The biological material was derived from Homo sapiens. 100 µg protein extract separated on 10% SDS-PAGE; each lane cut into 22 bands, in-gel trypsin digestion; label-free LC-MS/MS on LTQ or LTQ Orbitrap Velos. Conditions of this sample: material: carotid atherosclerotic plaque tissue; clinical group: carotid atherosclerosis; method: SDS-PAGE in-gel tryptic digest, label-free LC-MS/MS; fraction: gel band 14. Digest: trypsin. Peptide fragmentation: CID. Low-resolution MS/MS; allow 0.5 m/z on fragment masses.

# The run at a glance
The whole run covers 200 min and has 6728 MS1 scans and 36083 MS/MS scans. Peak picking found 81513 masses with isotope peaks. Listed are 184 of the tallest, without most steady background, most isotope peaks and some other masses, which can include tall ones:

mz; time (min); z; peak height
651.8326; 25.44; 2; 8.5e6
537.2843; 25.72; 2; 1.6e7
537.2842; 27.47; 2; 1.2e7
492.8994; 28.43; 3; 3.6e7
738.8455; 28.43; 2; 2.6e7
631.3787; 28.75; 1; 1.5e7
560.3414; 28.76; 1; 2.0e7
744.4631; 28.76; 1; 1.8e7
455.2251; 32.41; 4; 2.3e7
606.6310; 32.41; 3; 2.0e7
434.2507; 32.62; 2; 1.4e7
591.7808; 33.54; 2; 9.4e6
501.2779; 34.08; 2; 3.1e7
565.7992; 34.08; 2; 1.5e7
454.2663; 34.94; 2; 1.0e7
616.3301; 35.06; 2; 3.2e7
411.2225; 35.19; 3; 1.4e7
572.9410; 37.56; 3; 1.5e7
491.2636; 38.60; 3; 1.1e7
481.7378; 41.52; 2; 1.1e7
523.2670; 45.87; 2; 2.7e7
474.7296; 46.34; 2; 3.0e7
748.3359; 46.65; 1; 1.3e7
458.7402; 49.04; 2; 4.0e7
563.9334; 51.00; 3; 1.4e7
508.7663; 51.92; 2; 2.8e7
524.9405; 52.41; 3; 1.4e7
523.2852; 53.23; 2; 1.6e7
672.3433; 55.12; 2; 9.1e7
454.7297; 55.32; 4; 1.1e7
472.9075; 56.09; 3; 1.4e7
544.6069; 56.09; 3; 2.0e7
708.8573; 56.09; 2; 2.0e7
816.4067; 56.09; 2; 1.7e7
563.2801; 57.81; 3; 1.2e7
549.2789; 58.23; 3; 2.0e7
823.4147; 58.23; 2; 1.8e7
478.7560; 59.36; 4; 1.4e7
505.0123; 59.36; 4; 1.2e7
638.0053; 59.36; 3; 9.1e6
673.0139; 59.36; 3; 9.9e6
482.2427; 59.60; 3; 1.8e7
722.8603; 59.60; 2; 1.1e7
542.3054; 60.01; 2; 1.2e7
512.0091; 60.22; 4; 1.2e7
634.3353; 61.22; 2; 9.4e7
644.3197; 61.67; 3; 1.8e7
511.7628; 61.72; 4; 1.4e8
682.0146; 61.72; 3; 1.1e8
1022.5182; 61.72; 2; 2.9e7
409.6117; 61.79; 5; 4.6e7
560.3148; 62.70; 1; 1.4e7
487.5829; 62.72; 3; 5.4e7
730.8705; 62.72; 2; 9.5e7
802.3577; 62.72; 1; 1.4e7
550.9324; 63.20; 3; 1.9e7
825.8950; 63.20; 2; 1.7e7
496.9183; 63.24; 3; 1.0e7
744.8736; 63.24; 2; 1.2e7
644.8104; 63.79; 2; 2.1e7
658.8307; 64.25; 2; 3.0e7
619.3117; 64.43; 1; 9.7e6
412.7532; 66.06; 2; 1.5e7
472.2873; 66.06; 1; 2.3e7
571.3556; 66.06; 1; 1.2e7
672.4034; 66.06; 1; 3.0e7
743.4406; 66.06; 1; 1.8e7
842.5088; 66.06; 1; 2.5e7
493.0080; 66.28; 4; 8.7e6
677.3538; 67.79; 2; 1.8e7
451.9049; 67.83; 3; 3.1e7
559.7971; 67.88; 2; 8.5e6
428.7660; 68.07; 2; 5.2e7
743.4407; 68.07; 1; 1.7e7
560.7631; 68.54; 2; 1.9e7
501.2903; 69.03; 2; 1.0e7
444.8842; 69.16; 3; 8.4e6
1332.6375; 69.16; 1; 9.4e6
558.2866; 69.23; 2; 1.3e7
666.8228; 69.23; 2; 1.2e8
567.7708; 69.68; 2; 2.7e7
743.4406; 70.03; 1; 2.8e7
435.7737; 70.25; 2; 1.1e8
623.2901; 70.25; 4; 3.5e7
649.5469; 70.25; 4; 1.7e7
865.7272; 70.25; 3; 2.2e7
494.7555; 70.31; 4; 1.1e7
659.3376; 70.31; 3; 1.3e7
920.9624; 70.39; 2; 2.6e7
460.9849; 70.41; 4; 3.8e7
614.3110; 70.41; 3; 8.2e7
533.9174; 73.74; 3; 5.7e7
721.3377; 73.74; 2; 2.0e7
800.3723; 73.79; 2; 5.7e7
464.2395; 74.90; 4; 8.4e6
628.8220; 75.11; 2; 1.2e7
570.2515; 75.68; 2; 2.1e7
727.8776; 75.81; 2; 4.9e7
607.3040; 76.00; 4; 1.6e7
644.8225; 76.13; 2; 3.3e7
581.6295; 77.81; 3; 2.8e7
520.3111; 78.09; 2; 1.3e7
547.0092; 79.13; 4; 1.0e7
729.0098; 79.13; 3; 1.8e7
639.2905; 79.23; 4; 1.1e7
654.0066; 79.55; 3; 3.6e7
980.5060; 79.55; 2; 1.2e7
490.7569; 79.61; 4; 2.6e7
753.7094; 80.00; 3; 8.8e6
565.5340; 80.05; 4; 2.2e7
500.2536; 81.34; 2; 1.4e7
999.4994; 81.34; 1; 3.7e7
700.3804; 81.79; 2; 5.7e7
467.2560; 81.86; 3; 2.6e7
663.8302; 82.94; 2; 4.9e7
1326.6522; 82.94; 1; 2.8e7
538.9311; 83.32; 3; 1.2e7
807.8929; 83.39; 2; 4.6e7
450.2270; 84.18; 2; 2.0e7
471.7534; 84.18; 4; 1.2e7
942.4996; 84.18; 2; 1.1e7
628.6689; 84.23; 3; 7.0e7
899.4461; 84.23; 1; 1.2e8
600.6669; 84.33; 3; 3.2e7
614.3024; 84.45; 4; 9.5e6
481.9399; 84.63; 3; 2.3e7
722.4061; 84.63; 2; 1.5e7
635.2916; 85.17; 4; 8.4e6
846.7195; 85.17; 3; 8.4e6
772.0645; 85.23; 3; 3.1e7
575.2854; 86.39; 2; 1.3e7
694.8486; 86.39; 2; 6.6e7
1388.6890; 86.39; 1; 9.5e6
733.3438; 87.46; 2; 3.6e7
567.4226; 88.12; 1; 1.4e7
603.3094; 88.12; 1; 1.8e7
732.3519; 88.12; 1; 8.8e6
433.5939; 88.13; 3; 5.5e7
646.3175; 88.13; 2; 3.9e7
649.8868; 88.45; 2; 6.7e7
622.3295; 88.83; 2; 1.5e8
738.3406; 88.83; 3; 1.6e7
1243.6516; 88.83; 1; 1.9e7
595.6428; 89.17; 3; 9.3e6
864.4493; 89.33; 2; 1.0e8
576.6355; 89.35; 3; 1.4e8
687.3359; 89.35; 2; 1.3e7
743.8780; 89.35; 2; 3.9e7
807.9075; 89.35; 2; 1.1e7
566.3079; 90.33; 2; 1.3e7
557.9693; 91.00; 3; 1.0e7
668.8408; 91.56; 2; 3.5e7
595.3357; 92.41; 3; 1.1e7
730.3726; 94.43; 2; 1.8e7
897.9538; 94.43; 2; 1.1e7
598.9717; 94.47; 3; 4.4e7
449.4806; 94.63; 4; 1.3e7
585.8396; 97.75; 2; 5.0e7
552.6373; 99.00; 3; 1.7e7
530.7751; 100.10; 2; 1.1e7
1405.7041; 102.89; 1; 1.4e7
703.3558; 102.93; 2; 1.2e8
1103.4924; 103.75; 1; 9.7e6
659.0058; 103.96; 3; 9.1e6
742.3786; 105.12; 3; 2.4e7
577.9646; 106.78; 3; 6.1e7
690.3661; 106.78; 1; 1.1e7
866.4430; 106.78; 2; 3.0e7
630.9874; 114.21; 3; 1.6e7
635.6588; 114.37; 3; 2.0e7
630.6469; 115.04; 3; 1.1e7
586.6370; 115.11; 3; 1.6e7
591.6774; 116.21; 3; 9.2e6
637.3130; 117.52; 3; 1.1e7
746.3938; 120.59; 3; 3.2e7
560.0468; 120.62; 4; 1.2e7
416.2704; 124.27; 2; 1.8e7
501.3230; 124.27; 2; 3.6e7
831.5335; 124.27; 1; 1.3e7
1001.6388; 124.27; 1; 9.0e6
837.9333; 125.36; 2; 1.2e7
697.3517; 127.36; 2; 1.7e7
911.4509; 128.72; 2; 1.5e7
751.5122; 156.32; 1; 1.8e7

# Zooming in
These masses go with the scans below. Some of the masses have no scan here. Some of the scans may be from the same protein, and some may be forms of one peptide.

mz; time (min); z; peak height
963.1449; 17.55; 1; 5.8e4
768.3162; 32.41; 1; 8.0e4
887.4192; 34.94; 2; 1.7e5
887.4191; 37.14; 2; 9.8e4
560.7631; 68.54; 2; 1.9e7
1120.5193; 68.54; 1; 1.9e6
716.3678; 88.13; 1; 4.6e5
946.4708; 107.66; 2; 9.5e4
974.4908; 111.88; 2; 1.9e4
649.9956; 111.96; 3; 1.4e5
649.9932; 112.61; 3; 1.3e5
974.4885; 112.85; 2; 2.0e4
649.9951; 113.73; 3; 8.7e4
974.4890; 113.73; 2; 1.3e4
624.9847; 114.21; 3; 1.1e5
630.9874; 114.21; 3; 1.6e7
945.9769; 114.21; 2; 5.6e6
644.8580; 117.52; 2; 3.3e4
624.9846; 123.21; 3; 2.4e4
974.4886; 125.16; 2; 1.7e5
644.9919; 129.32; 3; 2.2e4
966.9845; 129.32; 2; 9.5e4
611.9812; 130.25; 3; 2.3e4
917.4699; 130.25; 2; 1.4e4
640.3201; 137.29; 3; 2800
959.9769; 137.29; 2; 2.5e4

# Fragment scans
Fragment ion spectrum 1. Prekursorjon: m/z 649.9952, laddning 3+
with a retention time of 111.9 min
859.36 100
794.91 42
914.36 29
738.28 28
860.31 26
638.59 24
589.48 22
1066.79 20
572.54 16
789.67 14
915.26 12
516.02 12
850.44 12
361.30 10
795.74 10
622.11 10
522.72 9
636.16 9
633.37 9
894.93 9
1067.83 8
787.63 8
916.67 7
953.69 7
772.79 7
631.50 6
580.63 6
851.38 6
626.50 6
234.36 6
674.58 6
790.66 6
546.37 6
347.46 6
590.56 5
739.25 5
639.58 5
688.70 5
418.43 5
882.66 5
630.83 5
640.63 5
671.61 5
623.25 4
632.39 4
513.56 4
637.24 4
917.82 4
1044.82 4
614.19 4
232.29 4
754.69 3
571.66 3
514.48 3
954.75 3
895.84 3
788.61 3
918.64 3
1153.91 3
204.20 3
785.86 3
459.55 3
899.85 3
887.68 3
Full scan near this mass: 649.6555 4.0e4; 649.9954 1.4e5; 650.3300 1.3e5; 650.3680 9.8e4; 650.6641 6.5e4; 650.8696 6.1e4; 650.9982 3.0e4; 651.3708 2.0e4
Interpreted peaks: {"a2": 204.20, "b2": 232.29, "b3": 361.30, "y8^2": 459.55, "y9^2": 516.02, "y5": 589.48, "y5 isotope": 590.56, "b10-H2O^2": 622.11, "y11-H2O^2": 636.16, "y6": 688.70, "y12^2": 738.28, "y7": 789.67, "y7 isotope": 790.66, "y13^2": 794.91, "y14-H2O^2 or y14-NH3^2": 850.44, "y14^2": 859.36, "y15^2": 894.93}
Shortlist:
1) C[Carbamidomethyl]AELE[Carbamidomethyl]EELKTVTNNLK | very low
2) C[Carbamidomethyl]AELEE[Carbamidomethyl]ELKTVTNNLK | very low
3) C[Carbamidomethyl]AELEEE[Carbamidomethyl]LKTVTNNLK | very low
Source protein: Tropomyosin alpha-1 chain (TPM1, P09493), if the peptide is right

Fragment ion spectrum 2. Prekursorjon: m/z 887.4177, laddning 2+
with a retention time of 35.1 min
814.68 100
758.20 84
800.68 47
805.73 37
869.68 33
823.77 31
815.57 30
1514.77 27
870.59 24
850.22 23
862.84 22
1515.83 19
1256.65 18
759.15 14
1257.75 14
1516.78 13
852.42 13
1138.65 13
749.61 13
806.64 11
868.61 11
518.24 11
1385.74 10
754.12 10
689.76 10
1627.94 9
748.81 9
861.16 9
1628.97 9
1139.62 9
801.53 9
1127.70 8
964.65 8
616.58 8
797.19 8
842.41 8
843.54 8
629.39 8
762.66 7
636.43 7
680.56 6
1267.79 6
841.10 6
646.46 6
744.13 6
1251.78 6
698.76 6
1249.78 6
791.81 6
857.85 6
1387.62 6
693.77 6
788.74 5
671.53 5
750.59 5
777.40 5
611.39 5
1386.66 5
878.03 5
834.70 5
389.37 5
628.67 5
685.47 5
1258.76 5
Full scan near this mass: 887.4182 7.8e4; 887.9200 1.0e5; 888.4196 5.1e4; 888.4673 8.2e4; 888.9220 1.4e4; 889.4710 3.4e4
Interpreted peaks: {"y3": 389.37, "y4": 518.24, "y5-H2O": 629.39, "b5": 636.43, "b11^2": 758.20, "y11^2": 762.66, "y12^2 or b12-H2O^2": 805.73, "b12^2": 814.68, "b7": 964.65, "b8": 1127.70, "y8": 1138.65, "y8 isotope": 1139.62, "y9-H2O": 1249.78, "b9": 1256.65, "b9 isotope": 1257.75, "y9": 1267.79, "b10": 1385.74, "b10 isotope": 1386.66, "b11": 1514.77, "b11 isotope": 1515.83, "b12": 1627.94, "b12 isotope": 1628.97}
Shortlist:
1) YSQKED[Carbamidomethyl]RYEEEIK | low
2) YSQKEDRYE[Carbamidomethyl]EEIK | very low
Source protein: Tropomyosin alpha-1 chain (TPM1, P09493), if the peptide is right

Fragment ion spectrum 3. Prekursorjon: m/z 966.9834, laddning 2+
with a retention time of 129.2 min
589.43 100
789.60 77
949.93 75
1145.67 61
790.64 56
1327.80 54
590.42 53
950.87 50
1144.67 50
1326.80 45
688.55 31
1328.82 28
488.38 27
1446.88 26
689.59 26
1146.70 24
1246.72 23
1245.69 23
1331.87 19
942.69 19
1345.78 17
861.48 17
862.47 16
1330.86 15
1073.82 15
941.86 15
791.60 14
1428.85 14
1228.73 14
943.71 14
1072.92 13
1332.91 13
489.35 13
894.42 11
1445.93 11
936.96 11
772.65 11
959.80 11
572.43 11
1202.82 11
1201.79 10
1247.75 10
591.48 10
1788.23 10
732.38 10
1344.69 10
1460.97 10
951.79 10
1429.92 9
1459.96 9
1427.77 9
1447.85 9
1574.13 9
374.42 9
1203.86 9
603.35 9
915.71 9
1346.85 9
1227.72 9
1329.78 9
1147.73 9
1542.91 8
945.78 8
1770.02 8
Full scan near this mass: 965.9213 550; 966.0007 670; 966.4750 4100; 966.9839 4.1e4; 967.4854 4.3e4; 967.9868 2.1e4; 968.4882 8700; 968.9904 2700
Interpreted peaks: {"y3": 374.42, "y4": 488.38, "y5-NH3": 572.43, "y5": 589.43, "b5": 603.35, "y6": 688.55, "b6": 732.38, "y7-NH3": 772.65, "y7": 789.60, "b7": 861.48, "y8-NH3": 942.69, "y8-NH3 isotope": 943.71, "y8": 959.80, "b9": 1144.67, "y10": 1201.79, "b10-H2O": 1227.72, "b10-NH3": 1228.73, "b10": 1245.69, "b11-H2O": 1326.80, "b11-NH3": 1327.80, "b11-NH3 isotope": 1328.82, "y11": 1330.86, "b11": 1344.69, "b12-H2O": 1427.77, "b12-NH3": 1428.85, "b12-NH3 isotope": 1429.92, "b12": 1445.93, "y12": 1459.96, "y12 isotope": 1460.97, "b13-NH3": 1542.91, "b15-NH3": 1770.02}
Shortlist:
1) C[Carbamidomethyl]AELEEELK[Acetyl]TVTNNLK | fairly high
Source protein: Tropomyosin alpha-1 chain (TPM1, P09493)

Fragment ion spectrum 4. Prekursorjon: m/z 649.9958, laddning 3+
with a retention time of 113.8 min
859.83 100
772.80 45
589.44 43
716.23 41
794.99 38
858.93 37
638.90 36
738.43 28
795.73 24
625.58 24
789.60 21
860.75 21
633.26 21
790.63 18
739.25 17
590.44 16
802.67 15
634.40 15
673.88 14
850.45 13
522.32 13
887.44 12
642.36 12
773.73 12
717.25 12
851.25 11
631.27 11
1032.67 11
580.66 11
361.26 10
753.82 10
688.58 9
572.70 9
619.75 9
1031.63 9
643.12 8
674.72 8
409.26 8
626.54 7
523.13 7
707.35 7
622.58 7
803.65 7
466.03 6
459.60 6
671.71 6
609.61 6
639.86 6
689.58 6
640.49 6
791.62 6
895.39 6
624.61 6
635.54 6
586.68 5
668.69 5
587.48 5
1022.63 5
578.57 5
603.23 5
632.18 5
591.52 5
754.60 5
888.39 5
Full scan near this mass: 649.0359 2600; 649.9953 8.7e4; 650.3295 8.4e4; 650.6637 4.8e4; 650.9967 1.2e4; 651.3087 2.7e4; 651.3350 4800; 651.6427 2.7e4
Interpreted peaks: {"b3": 361.26, "y8^2": 459.60, "y10^2 or b9^2": 580.66, "y5": 589.44, "y5 isotope": 590.44, "b5": 603.23, "b10^2": 631.27, "y6": 688.58, "y7": 789.60, "y14^2": 858.93, "b8": 1031.63}
Shortlist:
1) C[Carbamidomethyl]AELEE[Carbamidomethyl]ELKTVTNNLK | very low
2) C[Carbamidomethyl]AELE[Carbamidomethyl]EELKTVTNNLK | very low
3) C[Carbamidomethyl]AELEEE[Carbamidomethyl]LKTVTNNLK | very low
Source protein: Tropomyosin alpha-1 chain (TPM1, P09493), if the peptide is right

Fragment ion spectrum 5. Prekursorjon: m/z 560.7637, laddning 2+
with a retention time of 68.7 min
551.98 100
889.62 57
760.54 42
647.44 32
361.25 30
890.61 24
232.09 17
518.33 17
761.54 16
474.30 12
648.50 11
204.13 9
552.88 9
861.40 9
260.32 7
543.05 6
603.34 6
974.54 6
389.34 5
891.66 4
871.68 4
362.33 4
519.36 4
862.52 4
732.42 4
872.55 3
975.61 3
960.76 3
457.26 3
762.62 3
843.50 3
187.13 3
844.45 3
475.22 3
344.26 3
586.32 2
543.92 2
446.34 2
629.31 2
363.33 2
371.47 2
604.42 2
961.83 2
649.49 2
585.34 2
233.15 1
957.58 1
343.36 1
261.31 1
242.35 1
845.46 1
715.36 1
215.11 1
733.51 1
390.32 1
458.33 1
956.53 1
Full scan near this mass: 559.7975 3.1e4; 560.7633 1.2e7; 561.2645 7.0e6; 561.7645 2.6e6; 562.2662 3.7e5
Compared with scan 3, the neutral mass is about 812.44 Da lighter. Recurring here: that scan's b5, b6 and b7. Moved by the same mass: that scan's y10 to 389.34 (y3 here), y11 to 518.33 (y4 here), y12 to 647.44 (y5 here).
Interpreted peaks: {"a2": 204.13, "b2": 232.09, "y2": 260.32, "b3": 361.25, "b3 isotope": 362.33, "y3": 389.34, "y3 isotope": 390.32, "a4": 446.34, "b4-NH3": 457.26, "b4-NH3 isotope": 458.33, "b4": 474.30, "b4 isotope": 475.22, "y4": 518.33, "y4 isotope": 519.36, "precursor-H2O^2": 551.98, "b5-NH3": 586.32, "b5": 603.34, "b5 isotope": 604.42, "y5": 647.44, "y5 isotope": 648.50, "b6": 732.42, "b6 isotope": 733.51, "y6": 760.54, "y6 isotope": 761.54, "b7-H2O": 843.50, "b7": 861.40, "b7 isotope": 862.52, "y7-H2O": 871.68, "y7": 889.62, "y7 isotope": 890.61, "b8": 974.54, "b8 isotope": 975.61}
Shortlist:
1) C[Carbamidomethyl]AELEEELK | high
Source protein: Tropomyosin alpha-1 chain (TPM1, P09493)

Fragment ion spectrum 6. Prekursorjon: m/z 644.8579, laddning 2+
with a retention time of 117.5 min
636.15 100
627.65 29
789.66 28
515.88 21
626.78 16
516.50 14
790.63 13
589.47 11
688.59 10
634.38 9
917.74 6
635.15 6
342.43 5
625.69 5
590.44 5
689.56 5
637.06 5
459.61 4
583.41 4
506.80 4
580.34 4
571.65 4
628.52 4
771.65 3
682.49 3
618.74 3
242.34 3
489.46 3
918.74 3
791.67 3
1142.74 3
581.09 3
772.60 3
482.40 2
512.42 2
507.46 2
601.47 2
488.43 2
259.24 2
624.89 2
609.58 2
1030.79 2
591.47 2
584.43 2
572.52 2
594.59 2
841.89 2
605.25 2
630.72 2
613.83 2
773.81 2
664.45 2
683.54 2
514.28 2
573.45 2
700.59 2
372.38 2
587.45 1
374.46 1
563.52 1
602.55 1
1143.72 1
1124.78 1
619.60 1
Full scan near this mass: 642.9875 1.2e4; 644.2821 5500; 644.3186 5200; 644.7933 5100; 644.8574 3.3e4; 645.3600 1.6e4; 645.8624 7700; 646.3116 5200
Relative to scan 3, this peptide measures about 644.25 Da lighter. Shared peaks include scan 3's y4, y5, y6 and y7. Moved by the same mass: scan 3's b10 to 601.47 (b5 here).
Interpreted peaks: {"y2-H2O": 242.34, "b2": 259.24, "y8^2": 459.61, "b4-H2O": 482.40, "y4": 488.43, "b5-H2O": 583.41, "y5": 589.47, "y5 isotope": 590.44, "b5": 601.47, "precursor-H2O^2": 636.15, "b6-H2O": 682.49, "y6": 688.59, "y6 isotope": 689.56, "y7-H2O": 771.65, "y7": 789.66, "y7 isotope": 790.63, "y8": 917.74, "y8 isotope": 918.74}
Shortlist:
1) EELKTVTNNLK | high
Source protein: Tropomyosin alpha-1 chain (TPM1, P09493)

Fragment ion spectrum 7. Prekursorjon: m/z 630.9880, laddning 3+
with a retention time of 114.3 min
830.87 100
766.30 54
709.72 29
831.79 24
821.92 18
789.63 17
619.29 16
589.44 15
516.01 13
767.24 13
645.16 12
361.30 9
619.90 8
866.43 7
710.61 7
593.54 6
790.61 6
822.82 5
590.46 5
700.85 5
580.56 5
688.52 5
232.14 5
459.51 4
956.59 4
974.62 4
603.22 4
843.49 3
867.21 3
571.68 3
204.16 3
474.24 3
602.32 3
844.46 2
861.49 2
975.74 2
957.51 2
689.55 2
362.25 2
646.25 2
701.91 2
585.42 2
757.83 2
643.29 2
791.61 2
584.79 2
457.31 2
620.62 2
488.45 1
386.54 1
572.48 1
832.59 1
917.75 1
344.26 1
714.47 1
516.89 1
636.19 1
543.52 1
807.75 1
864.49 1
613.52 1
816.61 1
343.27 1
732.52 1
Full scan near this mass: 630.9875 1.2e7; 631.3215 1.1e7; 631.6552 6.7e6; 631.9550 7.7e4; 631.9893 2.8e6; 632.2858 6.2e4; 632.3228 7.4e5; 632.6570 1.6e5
Compared with scan 3, this peptide measures about 42.01 Da lighter. Shared peaks include that scan's b5, b7, y5, y6 and y7.
Interpreted peaks: {"a2": 204.16, "b2": 232.14, "b3": 361.30, "b3 isotope": 362.25, "y8^2": 459.51, "b4": 474.24, "y9^2": 516.01, "y10^2": 580.56, "y5": 589.44, "y5 isotope": 590.46, "b10^2": 602.32, "b5": 603.22, "y11^2": 645.16, "y6": 688.52, "y6 isotope": 689.55, "y12^2": 709.72, "y13^2": 766.30, "y7": 789.63, "y7 isotope": 790.61, "y14^2": 830.87, "b7-H2O": 843.49, "b7": 861.49, "b8-H2O": 956.59, "b8-H2O isotope": 957.51, "b8": 974.62, "b8 isotope": 975.74}
Shortlist:
1) C[Carbamidomethyl]AELEEELKTVTNNLK | high
Source protein: Tropomyosin alpha-1 chain (TPM1, P09493)

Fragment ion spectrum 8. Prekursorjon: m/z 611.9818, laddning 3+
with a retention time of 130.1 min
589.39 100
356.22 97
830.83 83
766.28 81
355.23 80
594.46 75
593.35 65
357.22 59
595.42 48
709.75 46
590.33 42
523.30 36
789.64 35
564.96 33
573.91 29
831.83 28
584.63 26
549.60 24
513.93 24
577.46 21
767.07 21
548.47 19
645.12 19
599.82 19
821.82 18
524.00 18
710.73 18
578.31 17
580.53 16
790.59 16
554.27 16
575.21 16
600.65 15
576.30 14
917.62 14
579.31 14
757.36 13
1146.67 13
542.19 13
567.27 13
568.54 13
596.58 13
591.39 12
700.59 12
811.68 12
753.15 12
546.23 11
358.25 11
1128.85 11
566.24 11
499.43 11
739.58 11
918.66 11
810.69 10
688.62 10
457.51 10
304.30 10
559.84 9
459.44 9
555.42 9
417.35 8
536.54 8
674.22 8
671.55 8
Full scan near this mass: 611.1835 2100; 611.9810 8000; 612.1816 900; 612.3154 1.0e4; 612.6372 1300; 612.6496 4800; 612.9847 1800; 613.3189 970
Against scan 7, this peptide measures about 57.02 Da lighter. The peaks in common include scan 7's y5, y7, y10^2, y11^2, y12^2, y13^2 and y14^2. Shifted by that mass, divided by the ion's charge: that scan's b4 to 417.35, b5 to 546.23, b10^2 to 573.91.
Interpreted peaks: {"y3-H2O": 356.22, "b4": 417.35, "y8^2 or b8^2": 459.44, "b9^2": 523.30, "b5": 546.23, "y14^3": 554.27, "b10-H2O^2": 564.96, "b10^2": 573.91, "y10^2": 580.53, "y5": 589.39, "y5 isotope": 590.33, "y11^2": 645.12, "y6-NH3": 671.55, "b12^2": 674.22, "y12^2": 709.75, "y13^2": 766.28, "y7": 789.64, "y7 isotope": 790.59, "y14^2": 830.83, "y8": 917.62, "y8 isotope": 918.66, "b10": 1146.67}
Shortlist:
1) CAELEEELKTVTNNLK | high
Source protein: Tropomyosin alpha-1 chain (TPM1, P09493)

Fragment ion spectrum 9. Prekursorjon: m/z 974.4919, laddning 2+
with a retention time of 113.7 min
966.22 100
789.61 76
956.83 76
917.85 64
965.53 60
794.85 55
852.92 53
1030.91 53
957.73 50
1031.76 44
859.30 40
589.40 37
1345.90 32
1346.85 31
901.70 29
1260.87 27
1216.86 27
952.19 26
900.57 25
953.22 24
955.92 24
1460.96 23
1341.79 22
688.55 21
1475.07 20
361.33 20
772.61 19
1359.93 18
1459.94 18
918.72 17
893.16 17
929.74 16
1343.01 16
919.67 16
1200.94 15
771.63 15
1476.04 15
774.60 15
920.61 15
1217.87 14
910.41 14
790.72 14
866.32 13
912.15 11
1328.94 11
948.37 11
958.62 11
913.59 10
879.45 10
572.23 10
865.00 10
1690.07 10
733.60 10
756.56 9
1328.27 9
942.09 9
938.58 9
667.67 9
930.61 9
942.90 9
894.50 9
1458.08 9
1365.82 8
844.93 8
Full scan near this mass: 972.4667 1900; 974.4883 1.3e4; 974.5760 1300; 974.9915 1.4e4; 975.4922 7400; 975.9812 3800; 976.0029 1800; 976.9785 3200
Compared with scan 7, this peptide measures about 57.03 Da heavier. Shared peaks include scan 7's b3, y5, y6 and y7. Shifted by that mass, divided by the ion's charge: scan 7's y13^2 to 794.85, y14^2 to 859.30.
Interpreted peaks: {"b3": 361.33, "y5": 589.40, "y6": 688.55, "y7-H2O": 771.63, "y7-NH3": 772.61, "y7": 789.61, "y7 isotope": 790.72, "y13^2": 794.85, "y14^2": 859.30, "b7-H2O": 900.57, "y8": 917.85, "precursor-H2O^2": 965.53, "y9": 1030.91, "y10": 1216.86, "y10 isotope": 1217.87, "b10": 1260.87, "y11-NH3": 1328.94, "b11-H2O": 1341.79, "y11": 1345.90, "y11 isotope": 1346.85, "b11": 1359.93, "b12": 1460.96, "y12": 1475.07, "y12 isotope": 1476.04}
Shortlist:
1) C[Carbamidomethyl]AELEEE[Carbamidomethyl]LKTVTNNLK | medium
2) C[Carbamidomethyl]AELEE[Carbamidomethyl]ELKTVTNNLK | very low
Source protein: Tropomyosin alpha-1 chain (TPM1, P09493), if the peptide is right

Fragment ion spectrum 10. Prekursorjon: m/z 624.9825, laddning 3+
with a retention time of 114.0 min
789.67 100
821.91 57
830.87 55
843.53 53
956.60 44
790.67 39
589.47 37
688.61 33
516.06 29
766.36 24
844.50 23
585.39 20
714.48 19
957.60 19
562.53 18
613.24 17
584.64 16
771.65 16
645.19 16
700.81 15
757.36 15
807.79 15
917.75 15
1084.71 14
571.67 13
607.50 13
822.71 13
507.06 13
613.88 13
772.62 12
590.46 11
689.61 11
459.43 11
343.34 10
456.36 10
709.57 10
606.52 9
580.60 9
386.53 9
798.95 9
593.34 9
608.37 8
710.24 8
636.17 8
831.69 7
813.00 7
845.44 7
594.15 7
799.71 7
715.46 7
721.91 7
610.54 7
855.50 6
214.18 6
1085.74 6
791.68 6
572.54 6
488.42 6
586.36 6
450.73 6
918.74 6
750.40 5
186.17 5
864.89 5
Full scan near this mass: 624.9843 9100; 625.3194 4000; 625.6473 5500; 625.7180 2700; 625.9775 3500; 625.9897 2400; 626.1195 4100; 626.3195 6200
Compared with scan 7, the neutral mass is about 18.02 Da lighter. Recurring here: scan 7's y6, y7, y8^2, y9^2, y10^2, y11^2, y12^2 and y13^2. Shifted by that mass: that scan's b3 to 343.34, b4 to 456.36, b5 to 585.39, b7 to 843.53, b8 to 956.60.
Interpreted peaks: {"b2-H2O": 214.18, "b3": 343.34, "b4": 456.36, "y8^2": 459.43, "y4": 488.42, "y9-H2O^2": 507.06, "y9^2": 516.06, "y10^2": 580.60, "b10-H2O^2": 584.64, "b5": 585.39, "b5 isotope": 586.36, "y5": 589.47, "y5 isotope": 590.46, "b10^2": 593.34, "y11-H2O^2": 636.17, "y11^2": 645.19, "y6": 688.61, "y6 isotope": 689.61, "y12^2": 709.57, "b6": 714.48, "b6 isotope": 715.46, "b13^2": 750.40, "y13^2": 766.36, "y7-H2O": 771.65, "y7": 789.67, "y7 isotope": 790.67, "b14^2": 807.79, "y14^2": 821.91, "b7": 843.53, "b7 isotope": 844.50, "y8": 917.75, "y8 isotope": 918.74, "b8": 956.60, "b8 isotope": 957.60, "b9": 1084.71, "b9 isotope": 1085.74}
Shortlist:
1) C[Carbamidomethyl]AE[Dehydrated]LEEELKTVTNNLK | low
2) C[Carbamidomethyl]AELE[Dehydrated]EELKTVTNNLK | very low
3) C[Carbamidomethyl]AELEE[Dehydrated]ELKTVTNNLK | very low
4) C[Carbamidomethyl]AELEEE[Dehydrated]LKTVTNNLK | very low
Source protein: Tropomyosin alpha-1 chain (TPM1, P09493)

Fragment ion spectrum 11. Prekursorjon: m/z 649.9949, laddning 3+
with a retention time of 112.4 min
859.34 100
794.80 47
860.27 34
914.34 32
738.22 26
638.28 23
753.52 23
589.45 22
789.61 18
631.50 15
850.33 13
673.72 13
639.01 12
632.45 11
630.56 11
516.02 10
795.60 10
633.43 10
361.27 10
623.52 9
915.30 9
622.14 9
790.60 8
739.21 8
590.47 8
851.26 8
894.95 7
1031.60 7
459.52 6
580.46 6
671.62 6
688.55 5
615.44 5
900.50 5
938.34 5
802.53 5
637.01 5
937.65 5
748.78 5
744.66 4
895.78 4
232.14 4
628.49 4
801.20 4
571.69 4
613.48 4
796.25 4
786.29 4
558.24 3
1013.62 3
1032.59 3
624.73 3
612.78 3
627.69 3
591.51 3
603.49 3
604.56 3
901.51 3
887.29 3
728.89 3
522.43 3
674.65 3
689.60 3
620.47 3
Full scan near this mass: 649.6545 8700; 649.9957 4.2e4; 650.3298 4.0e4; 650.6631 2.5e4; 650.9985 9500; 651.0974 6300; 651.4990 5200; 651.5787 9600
Interpreted peaks: {"b2": 232.14, "b3": 361.27, "y8^2": 459.52, "y9^2": 516.02, "y5": 589.45, "y5 isotope": 590.47, "b5": 603.49, "b10-H2O^2": 622.14, "y11^2": 673.72, "y6": 688.55, "y6 isotope": 689.60, "y12^2": 738.22, "y7": 789.61, "y7 isotope": 790.60, "y13^2": 794.80, "y14-H2O^2": 850.33, "y14^2": 859.34, "b8": 1031.60, "b8 isotope": 1032.59}
Shortlist:
1) C[Carbamidomethyl]AELEE[Carbamidomethyl]ELKTVTNNLK | low
2) C[Carbamidomethyl]AELEEE[Carbamidomethyl]LKTVTNNLK | very low
3) C[Carbamidomethyl]AELE[Carbamidomethyl]EELKTVTNNLK | very low
Source protein: Tropomyosin alpha-1 chain (TPM1, P09493), if the peptide is right

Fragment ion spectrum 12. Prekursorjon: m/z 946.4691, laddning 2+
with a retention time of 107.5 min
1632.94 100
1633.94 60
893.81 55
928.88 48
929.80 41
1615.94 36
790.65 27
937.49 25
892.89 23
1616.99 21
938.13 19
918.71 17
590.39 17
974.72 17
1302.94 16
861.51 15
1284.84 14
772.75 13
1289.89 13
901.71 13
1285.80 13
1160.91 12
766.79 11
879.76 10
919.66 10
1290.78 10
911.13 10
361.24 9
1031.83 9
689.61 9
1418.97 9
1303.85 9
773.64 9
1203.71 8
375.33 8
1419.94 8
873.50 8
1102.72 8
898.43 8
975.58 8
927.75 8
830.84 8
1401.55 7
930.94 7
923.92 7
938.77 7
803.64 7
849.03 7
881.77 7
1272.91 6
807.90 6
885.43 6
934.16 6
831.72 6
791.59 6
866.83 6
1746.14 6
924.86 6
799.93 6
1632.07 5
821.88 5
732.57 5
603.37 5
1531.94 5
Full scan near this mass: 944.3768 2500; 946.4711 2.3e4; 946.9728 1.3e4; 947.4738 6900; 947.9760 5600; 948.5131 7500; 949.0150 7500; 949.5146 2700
Compared with scan 7, the neutral mass is about 0.98 Da heavier. Shared peaks include that scan's b3, b5, b7, b8 and y13^2.
Interpreted peaks: {"b3": 361.24, "y3": 375.33, "y5": 590.39, "b5": 603.37, "y6": 689.61, "b6": 732.57, "y13^2": 766.79, "y7": 790.65, "y7 isotope": 791.59, "b7": 861.51, "y15^2": 866.83, "y8-NH3": 901.71, "y8": 918.71, "y8 isotope": 919.66, "precursor-H2O^2": 937.49, "b8": 974.72, "b8 isotope": 975.58, "y9": 1031.83, "b9": 1102.72, "y10": 1160.91, "b10": 1203.71, "y11-NH3": 1272.91, "b11-H2O": 1284.84, "y11": 1289.89, "y11 isotope": 1290.78, "b11": 1302.94, "b11 isotope": 1303.85, "y12": 1418.97, "y12 isotope": 1419.94, "y13": 1531.94, "b14-NH3": 1615.94, "b14-NH3 isotope": 1616.99, "b14": 1632.94, "b14 isotope": 1633.94, "b15": 1746.14}
Shortlist:
1) C[Carbamidomethyl]AELEEELKTVTNN[Deamidated]LK | fairly high
2) C[Carbamidomethyl]AELEEELKTVTN[Deamidated]NLK | very low
Source protein: Tropomyosin alpha-1 chain (TPM1, P09493)

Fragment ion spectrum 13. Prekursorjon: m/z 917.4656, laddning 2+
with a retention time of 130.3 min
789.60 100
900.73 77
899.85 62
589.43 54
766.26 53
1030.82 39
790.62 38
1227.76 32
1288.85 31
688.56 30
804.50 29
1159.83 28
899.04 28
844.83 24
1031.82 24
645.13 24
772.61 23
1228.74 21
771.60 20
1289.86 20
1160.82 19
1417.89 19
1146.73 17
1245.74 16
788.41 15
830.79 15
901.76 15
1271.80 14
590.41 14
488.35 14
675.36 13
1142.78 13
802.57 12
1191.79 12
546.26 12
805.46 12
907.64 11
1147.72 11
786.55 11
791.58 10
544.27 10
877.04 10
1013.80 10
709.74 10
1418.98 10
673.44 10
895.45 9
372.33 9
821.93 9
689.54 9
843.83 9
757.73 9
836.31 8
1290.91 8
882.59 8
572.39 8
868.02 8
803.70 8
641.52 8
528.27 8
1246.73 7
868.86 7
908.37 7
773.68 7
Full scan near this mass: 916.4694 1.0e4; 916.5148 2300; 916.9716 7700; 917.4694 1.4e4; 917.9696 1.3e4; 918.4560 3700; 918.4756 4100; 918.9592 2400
The same neutral mass as scan 8, in a different charge state and at about the same time. Shared peaks include that scan's b5, b10, y5, y7, y11^2, y12^2, y13^2 and y14^2.
Interpreted peaks: {"y4": 488.35, "b5-H2O": 528.27, "b5": 546.26, "y5": 589.43, "y5 isotope": 590.41, "y11^2": 645.13, "b6": 675.36, "y6": 688.56, "y6 isotope": 689.54, "y12^2": 709.74, "y13^2": 766.26, "y7-H2O": 771.60, "y7-NH3": 772.61, "y7-NH3 isotope": 773.68, "y7": 789.60, "y7 isotope": 790.62, "b7": 804.50, "b7 isotope": 805.46, "y14^2": 830.79, "y9": 1030.82, "y9 isotope": 1031.82, "y10-NH3": 1142.78, "b10": 1146.73, "b10 isotope": 1147.72, "y10": 1159.83, "y10 isotope": 1160.82, "b11-H2O": 1227.76, "b11": 1245.74, "b11 isotope": 1246.73, "y11-NH3": 1271.80, "y11": 1288.85, "y11 isotope": 1289.86, "y12": 1417.89, "y12 isotope": 1418.98}
Shortlist:
1) CAELEEELKTVTNNLK | high
Source protein: Tropomyosin alpha-1 chain (TPM1, P09493)

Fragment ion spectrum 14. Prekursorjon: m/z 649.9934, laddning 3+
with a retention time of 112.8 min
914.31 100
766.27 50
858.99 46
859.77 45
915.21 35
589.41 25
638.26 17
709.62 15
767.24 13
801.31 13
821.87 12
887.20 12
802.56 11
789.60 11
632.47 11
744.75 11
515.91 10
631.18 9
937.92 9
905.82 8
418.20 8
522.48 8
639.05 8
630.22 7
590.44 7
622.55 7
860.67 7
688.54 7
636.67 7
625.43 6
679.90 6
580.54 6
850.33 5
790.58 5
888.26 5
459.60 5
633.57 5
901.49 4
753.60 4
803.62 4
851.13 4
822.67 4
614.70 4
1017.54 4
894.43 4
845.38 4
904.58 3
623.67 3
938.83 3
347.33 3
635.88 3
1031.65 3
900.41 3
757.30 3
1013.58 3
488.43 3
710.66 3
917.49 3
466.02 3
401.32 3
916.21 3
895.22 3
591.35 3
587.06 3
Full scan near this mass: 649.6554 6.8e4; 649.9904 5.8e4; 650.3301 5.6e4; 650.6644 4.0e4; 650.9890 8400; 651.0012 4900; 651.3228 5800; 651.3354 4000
Against scan 7, the neutral mass is about 57.02 Da heavier. Shared peaks include scan 7's y5, y6, y7, y9^2, y12^2 and y13^2. Moved by the same mass, divided by the ion's charge: that scan's b3 to 418.20, b8 to 1031.65, b10^2 to 631.18, y14^2 to 858.99.
Interpreted peaks: {"b3": 418.20, "y4": 488.43, "y9^2": 515.91, "y5": 589.41, "y5 isotope": 590.44, "b10^2": 631.18, "y6": 688.54, "y12^2": 709.62, "y13^2": 766.27, "y7": 789.60, "y7 isotope": 790.58, "y14^2": 858.99, "y8": 917.49, "b8": 1031.65}
Shortlist:
1) C[Carbamidomethyl]AE[Carbamidomethyl]LEEELKTVTNNLK | fairly high
Source protein: Tropomyosin alpha-1 chain (TPM1, P09493)

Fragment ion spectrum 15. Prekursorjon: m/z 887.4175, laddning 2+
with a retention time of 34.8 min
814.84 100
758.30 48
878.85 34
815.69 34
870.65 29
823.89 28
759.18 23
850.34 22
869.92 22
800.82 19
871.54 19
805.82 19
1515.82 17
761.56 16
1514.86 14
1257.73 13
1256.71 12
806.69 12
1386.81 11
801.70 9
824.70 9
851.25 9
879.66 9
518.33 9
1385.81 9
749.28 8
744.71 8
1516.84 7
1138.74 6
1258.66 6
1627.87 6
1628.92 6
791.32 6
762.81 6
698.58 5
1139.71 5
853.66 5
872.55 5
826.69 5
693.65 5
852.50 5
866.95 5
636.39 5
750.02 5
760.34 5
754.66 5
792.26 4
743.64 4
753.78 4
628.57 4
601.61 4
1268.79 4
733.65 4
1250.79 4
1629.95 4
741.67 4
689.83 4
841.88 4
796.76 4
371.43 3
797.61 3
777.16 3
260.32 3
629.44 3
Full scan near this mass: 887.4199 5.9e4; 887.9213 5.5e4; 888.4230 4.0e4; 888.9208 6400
Interpreted peaks: {"y2": 260.32, "y3-H2O": 371.43, "y4": 518.33, "b5": 636.39, "y10^2": 698.58, "b11^2": 758.30, "b12^2": 814.84, "precursor-H2O^2": 878.85, "y8": 1138.74, "y8 isotope": 1139.71, "y9-NH3": 1250.79, "b9": 1256.71, "b10": 1385.81, "b11": 1514.86, "b11 isotope": 1515.82, "b12": 1627.87, "b12 isotope": 1628.92}
Shortlist:
1) YSQKED[Carbamidomethyl]RYEEEIK | low
2) YSQKEDRYE[Carbamidomethyl]EEIK | very low
Source protein: Tropomyosin alpha-1 chain (TPM1, P09493), if the peptide is right

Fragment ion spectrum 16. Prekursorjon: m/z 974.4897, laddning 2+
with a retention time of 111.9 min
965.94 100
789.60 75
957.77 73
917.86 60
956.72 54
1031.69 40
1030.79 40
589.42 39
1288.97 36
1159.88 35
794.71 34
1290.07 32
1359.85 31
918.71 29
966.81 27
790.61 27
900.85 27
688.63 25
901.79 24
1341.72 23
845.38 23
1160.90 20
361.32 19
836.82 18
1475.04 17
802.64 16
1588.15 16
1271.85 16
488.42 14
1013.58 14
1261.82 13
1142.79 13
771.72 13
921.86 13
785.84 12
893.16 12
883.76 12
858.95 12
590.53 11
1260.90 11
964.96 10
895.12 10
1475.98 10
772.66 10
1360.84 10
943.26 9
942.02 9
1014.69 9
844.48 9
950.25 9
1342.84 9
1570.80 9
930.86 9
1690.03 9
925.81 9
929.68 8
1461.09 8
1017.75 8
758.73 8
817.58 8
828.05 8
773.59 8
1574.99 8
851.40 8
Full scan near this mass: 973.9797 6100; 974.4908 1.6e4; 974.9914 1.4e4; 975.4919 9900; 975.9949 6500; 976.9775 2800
The same neutral mass as scan 14, in a different charge state. A modification may sit on another residue here, which would move the fragments between the two sites. The peaks in common include that scan's b8, y4, y5, y6 and y8.
Interpreted peaks: {"b3": 361.32, "y4": 488.42, "y5": 589.42, "y5 isotope": 590.53, "y6": 688.63, "y7-H2O or b6-H2O": 771.72, "y7 or b6": 789.60, "y13^2": 794.71, "y8": 917.86, "precursor-H2O^2": 965.94, "b8-H2O": 1013.58, "b8-H2O isotope": 1014.69, "y9": 1030.79, "b8": 1031.69, "b9-NH3 or y10-NH3": 1142.79, "y10": 1159.88, "y10 isotope": 1160.90, "b10": 1260.90, "y11-NH3": 1271.85, "y11": 1288.97, "y11 isotope": 1290.07, "b11-H2O": 1341.72, "b11": 1359.85, "b11 isotope": 1360.84, "b12": 1461.09, "y12": 1475.04, "y12 isotope": 1475.98, "b13": 1574.99, "y13": 1588.15}
Shortlist:
1) C[Carbamidomethyl]AELE[Carbamidomethyl]EELKTVTNNLK | fairly high
Source protein: Tropomyosin alpha-1 chain (TPM1, P09493)

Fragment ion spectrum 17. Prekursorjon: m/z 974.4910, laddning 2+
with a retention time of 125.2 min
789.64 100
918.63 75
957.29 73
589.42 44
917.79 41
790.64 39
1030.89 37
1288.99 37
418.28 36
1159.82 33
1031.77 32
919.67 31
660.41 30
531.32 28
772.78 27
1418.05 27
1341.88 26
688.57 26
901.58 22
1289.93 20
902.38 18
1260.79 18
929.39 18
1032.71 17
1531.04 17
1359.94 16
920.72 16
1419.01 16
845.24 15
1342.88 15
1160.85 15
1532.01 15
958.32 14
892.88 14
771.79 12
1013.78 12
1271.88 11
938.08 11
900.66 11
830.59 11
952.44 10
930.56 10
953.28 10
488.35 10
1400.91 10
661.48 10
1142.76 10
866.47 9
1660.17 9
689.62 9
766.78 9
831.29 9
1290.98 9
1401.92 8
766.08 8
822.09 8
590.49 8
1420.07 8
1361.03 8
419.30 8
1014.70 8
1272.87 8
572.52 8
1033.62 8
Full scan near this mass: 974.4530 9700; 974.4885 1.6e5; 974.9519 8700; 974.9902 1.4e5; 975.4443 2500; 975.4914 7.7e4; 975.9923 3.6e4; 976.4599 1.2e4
Same precursor as scan 16, but 13 min later. A modification may sit on another residue here, which would move the fragments between the two sites. Recurring here: scan 16's b11, y4, y5, y6, y8, y9, y10 and y11.
Interpreted peaks: {"b3": 418.28, "b3 isotope": 419.30, "y4": 488.35, "b4": 531.32, "y5-NH3": 572.52, "y5": 589.42, "y5 isotope": 590.49, "b5": 660.41, "b5 isotope": 661.48, "y6": 688.57, "y6 isotope": 689.62, "y13^2": 766.08, "y7 or b6": 789.64, "y14^2": 830.59, "b14^2": 845.24, "b7-H2O or y8-NH3": 900.66, "y8": 917.79, "b7": 918.63, "b7 isotope": 919.67, "y9-NH3 or b8-H2O": 1013.78, "y9": 1030.89, "b9-NH3 or y10-NH3": 1142.76, "y10": 1159.82, "y10 isotope": 1160.85, "b10": 1260.79, "y11-NH3": 1271.88, "y11-NH3 isotope": 1272.87, "y11": 1288.99, "y11 isotope": 1289.93, "b11-H2O": 1341.88, "b11-H2O isotope": 1342.88, "b11": 1359.94, "b11 isotope": 1361.03, "y12-NH3": 1400.91, "y12-NH3 isotope": 1401.92, "y12": 1418.05, "y12 isotope": 1419.01, "y13": 1531.04, "y13 isotope": 1532.01, "y14": 1660.17}
Shortlist:
1) [Carbamidomethyl]-C[Carbamidomethyl]AELEEELKTVTNNLK | medium
Source protein: Tropomyosin alpha-1 chain (TPM1, P09493), if the peptide is right

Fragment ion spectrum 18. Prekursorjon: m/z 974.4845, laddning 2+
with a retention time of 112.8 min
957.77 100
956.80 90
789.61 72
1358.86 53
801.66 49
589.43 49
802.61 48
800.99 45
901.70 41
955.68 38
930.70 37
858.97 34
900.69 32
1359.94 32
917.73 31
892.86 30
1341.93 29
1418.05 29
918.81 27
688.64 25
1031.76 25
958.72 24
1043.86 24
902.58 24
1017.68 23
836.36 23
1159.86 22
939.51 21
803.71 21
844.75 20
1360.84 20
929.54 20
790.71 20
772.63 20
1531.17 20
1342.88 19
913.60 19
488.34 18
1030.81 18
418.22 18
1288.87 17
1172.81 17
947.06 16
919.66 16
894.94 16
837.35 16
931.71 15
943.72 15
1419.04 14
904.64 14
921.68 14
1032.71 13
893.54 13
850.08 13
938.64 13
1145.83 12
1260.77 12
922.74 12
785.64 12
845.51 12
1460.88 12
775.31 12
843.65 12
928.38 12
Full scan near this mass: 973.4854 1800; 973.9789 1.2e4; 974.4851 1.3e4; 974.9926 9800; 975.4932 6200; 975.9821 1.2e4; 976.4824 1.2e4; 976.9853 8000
Same neutral mass as scan 14, at another charge and at about the same time. The peaks in common include that scan's b3, b8, y4, y5, y6 and y8.
Interpreted peaks: {"b3": 418.22, "y4": 488.34, "y5": 589.43, "y6": 688.64, "y7-NH3 or b6-NH3": 772.63, "b6 or y7": 789.61, "y15^2": 894.94, "b7-H2O": 900.69, "b15^2": 901.70, "y8": 917.73, "y9": 1030.81, "b8": 1031.76, "b8 isotope": 1032.71, "y10 or b9": 1159.86, "b10": 1260.77, "y11": 1288.87, "b11-H2O": 1341.93, "y12": 1418.05, "y12 isotope": 1419.04, "b12": 1460.88, "y13": 1531.17}
Shortlist:
1) C[Carbamidomethyl]AE[Carbamidomethyl]LEEELKTVTNNLK | fairly high
Source protein: Tropomyosin alpha-1 chain (TPM1, P09493)

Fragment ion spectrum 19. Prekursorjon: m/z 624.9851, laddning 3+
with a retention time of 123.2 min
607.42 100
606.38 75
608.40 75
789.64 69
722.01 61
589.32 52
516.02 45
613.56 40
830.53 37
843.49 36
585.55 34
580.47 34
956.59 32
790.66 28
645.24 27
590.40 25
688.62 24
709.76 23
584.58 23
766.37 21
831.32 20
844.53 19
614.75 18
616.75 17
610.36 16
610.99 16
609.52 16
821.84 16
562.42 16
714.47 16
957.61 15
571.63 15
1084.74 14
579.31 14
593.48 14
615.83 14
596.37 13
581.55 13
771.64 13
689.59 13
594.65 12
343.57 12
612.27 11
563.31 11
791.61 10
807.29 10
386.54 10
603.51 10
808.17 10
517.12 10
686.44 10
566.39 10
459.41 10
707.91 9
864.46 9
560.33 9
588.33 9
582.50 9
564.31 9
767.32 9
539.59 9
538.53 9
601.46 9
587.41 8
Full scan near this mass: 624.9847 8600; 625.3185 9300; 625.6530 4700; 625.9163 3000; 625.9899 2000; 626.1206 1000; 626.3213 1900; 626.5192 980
Against scan 7, the neutral mass is about 18.01 Da lighter. Shared peaks include that scan's y6, y7, y8^2, y9^2, y10^2, y11^2, y12^2 and y13^2. Moved by the same mass, divided by the ion's charge: scan 7's b7 to 843.49, b8 to 956.59, b10^2 to 593.48, y14^2 to 821.84.
Interpreted peaks: {"y8^2": 459.41, "y9^2": 516.02, "y10^2": 580.47, "b10-H2O^2": 584.58, "y5": 589.32, "y5 isotope": 590.40, "b10^2": 593.48, "y11^2": 645.24, "a6": 686.44, "y6": 688.62, "y6 isotope": 689.59, "y12^2": 709.76, "b6": 714.47, "y13^2": 766.37, "y7-H2O": 771.64, "y7": 789.64, "y7 isotope": 790.66, "y14^2": 821.84, "b7": 843.49, "b7 isotope": 844.53, "b8": 956.59, "b8 isotope": 957.61, "b9": 1084.74}
Shortlist:
1) C[Carbamidomethyl]AE[Dehydrated]LEEELKTVTNNLK | medium
2) C[Carbamidomethyl]AELE[Dehydrated]EELKTVTNNLK | very low
Source protein: Tropomyosin alpha-1 chain (TPM1, P09493), if the peptide is right

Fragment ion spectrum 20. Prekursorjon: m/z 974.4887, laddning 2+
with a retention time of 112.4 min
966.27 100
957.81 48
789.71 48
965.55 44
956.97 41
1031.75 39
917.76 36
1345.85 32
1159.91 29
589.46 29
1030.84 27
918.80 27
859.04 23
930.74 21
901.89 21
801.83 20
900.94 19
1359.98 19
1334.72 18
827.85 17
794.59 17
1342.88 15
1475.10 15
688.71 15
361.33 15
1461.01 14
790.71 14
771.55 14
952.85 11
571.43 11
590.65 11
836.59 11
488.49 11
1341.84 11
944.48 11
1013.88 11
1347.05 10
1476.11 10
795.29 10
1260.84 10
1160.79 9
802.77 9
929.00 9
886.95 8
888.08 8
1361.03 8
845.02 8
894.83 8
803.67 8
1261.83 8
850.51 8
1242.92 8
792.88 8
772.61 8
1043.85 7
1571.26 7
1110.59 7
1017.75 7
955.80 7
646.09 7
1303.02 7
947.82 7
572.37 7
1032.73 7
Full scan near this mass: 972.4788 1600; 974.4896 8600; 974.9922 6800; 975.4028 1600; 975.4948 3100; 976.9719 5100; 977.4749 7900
Same precursor as scan 16. A modification may sit on another residue here, which would move the fragments between the two sites. The peaks in common include that scan's b11, b12, y4, y5, y6, y8, y9 and y12.
Interpreted peaks: {"b3": 361.33, "y4": 488.49, "y5": 589.46, "y5 isotope": 590.65, "y6": 688.71, "b6-H2O": 771.55, "y7 or b6": 789.71, "y15^2": 894.83, "b15^2": 901.89, "y8": 917.76, "precursor-H2O^2": 965.55, "y9-NH3 or b8-H2O": 1013.88, "y9": 1030.84, "b8": 1031.75, "b8 isotope": 1032.73, "y10 or b9": 1159.91, "b10-H2O": 1242.92, "b10": 1260.84, "b10 isotope": 1261.83, "b11-H2O": 1341.84, "b11-NH3": 1342.88, "y11": 1345.85, "y11 isotope": 1347.05, "b11": 1359.98, "b11 isotope": 1361.03, "b12": 1461.01, "y12": 1475.10, "y12 isotope": 1476.11, "y13-NH3": 1571.26}
Shortlist:
1) C[Carbamidomethyl]AELEE[Carbamidomethyl]ELKTVTNNLK | low
2) C[Carbamidomethyl]AELEEE[Carbamidomethyl]LKTVTNNLK | very low
Source protein: Tropomyosin alpha-1 chain (TPM1, P09493), if the peptide is right

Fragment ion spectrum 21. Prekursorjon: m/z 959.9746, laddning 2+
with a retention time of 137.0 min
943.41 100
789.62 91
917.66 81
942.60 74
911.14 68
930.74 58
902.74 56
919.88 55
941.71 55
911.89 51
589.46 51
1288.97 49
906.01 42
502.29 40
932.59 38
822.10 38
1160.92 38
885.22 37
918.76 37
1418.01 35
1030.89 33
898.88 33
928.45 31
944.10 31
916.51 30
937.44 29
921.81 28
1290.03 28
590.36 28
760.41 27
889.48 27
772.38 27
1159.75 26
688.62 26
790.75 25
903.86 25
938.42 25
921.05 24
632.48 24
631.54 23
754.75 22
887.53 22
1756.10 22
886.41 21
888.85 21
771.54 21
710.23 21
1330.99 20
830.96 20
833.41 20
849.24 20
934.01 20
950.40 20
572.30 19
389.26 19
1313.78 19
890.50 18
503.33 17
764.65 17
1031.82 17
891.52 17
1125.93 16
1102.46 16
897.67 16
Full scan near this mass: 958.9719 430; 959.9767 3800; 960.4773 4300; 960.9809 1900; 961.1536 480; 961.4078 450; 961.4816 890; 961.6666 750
Against scan 7, the neutral mass is about 27.99 Da heavier. Shared peaks include that scan's y5, y6 and y7. Moved by the same mass: scan 7's b3 to 389.26, b4 to 502.29, b5 to 631.54, b7 to 889.48.
Interpreted peaks: {"b3": 389.26, "b4": 502.29, "b4 isotope": 503.33, "y5": 589.46, "b5": 631.54, "y6": 688.62, "b6": 760.41, "y7-H2O": 771.54, "y7": 789.62, "y7 isotope": 790.75, "b7": 889.48, "b7 isotope": 890.50, "y8": 917.66, "y8 isotope": 918.76, "y9": 1030.89, "y9 isotope": 1031.82, "y10": 1159.75, "y11": 1288.97, "y11 isotope": 1290.03, "b11-NH3": 1313.78, "b11": 1330.99, "y12": 1418.01, "b15-NH3": 1756.10}
Shortlist:
1) [Formyl]-C[Carbamidomethyl]AELEEELKTVTNNLK | fairly high
Source protein: Tropomyosin alpha-1 chain (TPM1, P09493)

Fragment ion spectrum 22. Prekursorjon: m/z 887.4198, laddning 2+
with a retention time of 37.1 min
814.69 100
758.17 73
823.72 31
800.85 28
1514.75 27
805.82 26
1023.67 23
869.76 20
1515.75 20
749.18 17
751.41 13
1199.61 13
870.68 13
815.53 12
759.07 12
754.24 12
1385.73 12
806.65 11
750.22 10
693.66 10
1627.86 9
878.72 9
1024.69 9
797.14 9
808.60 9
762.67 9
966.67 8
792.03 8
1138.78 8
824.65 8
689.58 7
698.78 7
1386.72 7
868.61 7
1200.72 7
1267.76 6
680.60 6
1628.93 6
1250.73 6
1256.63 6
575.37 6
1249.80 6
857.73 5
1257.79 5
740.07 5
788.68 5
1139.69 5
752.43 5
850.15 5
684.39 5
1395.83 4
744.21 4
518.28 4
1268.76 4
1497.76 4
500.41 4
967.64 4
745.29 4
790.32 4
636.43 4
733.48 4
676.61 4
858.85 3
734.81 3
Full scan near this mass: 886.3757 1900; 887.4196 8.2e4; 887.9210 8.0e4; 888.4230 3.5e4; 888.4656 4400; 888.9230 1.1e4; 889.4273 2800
Interpreted peaks: {"y4-H2O": 500.41, "y4": 518.28, "b5": 636.43, "b10^2": 693.66, "b6-H2O": 733.48, "b6": 751.41, "b6 isotope": 752.43, "b11^2": 758.17, "y11^2": 762.67, "y12-H2O^2": 797.14, "b12^2": 814.69, "precursor-H2O^2": 878.72, "y7": 1023.67, "y7 isotope": 1024.69, "y8": 1138.78, "y8 isotope": 1139.69, "y9-H2O": 1249.80, "y9-NH3": 1250.73, "b9": 1256.63, "b9 isotope": 1257.79, "y9": 1267.76, "y9 isotope": 1268.76, "b10": 1385.73, "b10 isotope": 1386.72, "y10": 1395.83, "b11-NH3": 1497.76, "b11": 1514.75, "b11 isotope": 1515.75, "b12": 1627.86, "b12 isotope": 1628.93}
Shortlist:
1) YSQKEDRYE[Carbamidomethyl]EEIK | very low
2) YSQKEDRYEE[Carbamidomethyl]EIK | very low
3) YSQKED[Carbamidomethyl]RYEEEIK | very low
Source protein: Tropomyosin alpha-1 chain (TPM1, P09493), if the peptide is right

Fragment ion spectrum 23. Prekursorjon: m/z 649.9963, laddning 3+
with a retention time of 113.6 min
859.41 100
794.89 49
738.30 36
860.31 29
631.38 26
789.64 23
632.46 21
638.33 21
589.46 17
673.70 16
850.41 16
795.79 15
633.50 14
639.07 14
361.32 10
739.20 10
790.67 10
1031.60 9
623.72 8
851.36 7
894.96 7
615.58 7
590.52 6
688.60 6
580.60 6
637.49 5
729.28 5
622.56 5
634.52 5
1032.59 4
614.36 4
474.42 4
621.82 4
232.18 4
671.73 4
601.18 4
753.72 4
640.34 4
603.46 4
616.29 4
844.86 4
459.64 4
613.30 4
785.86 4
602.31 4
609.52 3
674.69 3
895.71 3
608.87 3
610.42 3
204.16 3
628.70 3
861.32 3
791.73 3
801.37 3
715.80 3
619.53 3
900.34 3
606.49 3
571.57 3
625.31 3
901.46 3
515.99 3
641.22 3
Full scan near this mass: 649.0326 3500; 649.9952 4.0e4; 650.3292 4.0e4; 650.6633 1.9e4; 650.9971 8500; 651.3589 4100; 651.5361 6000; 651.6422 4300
Same neutral mass as scan 16, in a different charge state, but 2 min later. A modification may sit on another residue here, which would move the fragments between the two sites. Shared peaks include that scan's b3, b8, y5, y6 and y13^2.
Interpreted peaks: {"a2": 204.16, "b2": 232.18, "b3": 361.32, "b4": 474.42, "y9^2": 515.99, "b9^2": 580.60, "y5": 589.46, "y5 isotope": 590.52, "b5": 603.46, "y11^2": 673.70, "y6": 688.60, "y12^2": 738.30, "y7": 789.64, "y7 isotope": 790.67, "y13^2": 794.89, "y14^2": 859.41, "b8": 1031.60, "b8 isotope": 1032.59}
Shortlist:
1) C[Carbamidomethyl]AELEEE[Carbamidomethyl]LKTVTNNLK | low
2) C[Carbamidomethyl]AELEE[Carbamidomethyl]ELKTVTNNLK | very low
Source protein: Tropomyosin alpha-1 chain (TPM1, P09493), if the peptide is right

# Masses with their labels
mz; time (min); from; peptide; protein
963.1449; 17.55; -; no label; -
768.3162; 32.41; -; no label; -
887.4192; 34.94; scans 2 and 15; YSQKED[Carbamidomethyl]RYEEEIK (uncertain); TPM1, if the peptide is right
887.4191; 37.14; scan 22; YSQKEDRYE[Carbamidomethyl]EEIK (only a guess); TPM1, if the peptide is right
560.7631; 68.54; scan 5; C[Carbamidomethyl]AELEEELK; TPM1
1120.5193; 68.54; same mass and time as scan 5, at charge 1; C[Carbamidomethyl]AELEEELK; TPM1
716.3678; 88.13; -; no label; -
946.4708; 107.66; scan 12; C[Carbamidomethyl]AELEEELKTVTNN[Deamidated]LK (site uncertain); TPM1
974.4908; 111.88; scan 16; C[Carbamidomethyl]AELE[Carbamidomethyl]EELKTVTNNLK; TPM1
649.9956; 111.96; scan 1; C[Carbamidomethyl]AELE[Carbamidomethyl]EELKTVTNNLK (only a guess); TPM1, if the peptide is right
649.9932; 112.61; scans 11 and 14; C[Carbamidomethyl]AE[Carbamidomethyl]LEEELKTVTNNLK; TPM1
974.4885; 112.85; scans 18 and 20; C[Carbamidomethyl]AE[Carbamidomethyl]LEEELKTVTNNLK; TPM1
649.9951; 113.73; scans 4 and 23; C[Carbamidomethyl]AELEEE[Carbamidomethyl]LKTVTNNLK (uncertain); TPM1, if the peptide is right
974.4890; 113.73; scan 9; C[Carbamidomethyl]AELEEE[Carbamidomethyl]LKTVTNNLK (uncertain); TPM1, if the peptide is right
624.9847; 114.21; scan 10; C[Carbamidomethyl]AE[Dehydrated]LEEELKTVTNNLK (site uncertain); TPM1
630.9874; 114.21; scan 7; C[Carbamidomethyl]AELEEELKTVTNNLK; TPM1
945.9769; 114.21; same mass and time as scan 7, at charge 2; C[Carbamidomethyl]AELEEELKTVTNNLK; TPM1
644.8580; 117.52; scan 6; EELKTVTNNLK; TPM1
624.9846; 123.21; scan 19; C[Carbamidomethyl]AE[Dehydrated]LEEELKTVTNNLK (uncertain); TPM1, if the peptide is right
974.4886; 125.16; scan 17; [Carbamidomethyl]-C[Carbamidomethyl]AELEEELKTVTNNLK (uncertain); TPM1, if the peptide is right
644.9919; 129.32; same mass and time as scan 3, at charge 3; C[Carbamidomethyl]AELEEELK[Acetyl]TVTNNLK; TPM1
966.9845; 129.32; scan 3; C[Carbamidomethyl]AELEEELK[Acetyl]TVTNNLK; TPM1
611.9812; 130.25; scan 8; CAELEEELKTVTNNLK; TPM1
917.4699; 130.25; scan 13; CAELEEELKTVTNNLK; TPM1
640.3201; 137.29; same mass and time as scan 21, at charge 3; [Formyl]-C[Carbamidomethyl]AELEEELKTVTNNLK; TPM1
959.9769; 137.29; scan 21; [Formyl]-C[Carbamidomethyl]AELEEELKTVTNNLK; TPM1

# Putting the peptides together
- Scans 3, 5, 6, 7, 8, 10, 12, 13, 14, 16, 18 and 21: 3 peptides of Tropomyosin alpha-1 chain (TPM1, P09493). These scans cover residues 190-205 of its 284 residues. Scans 1, 2, 4, 9, 11, 15, 17, 19, 20, 22 and 23 may belong here too.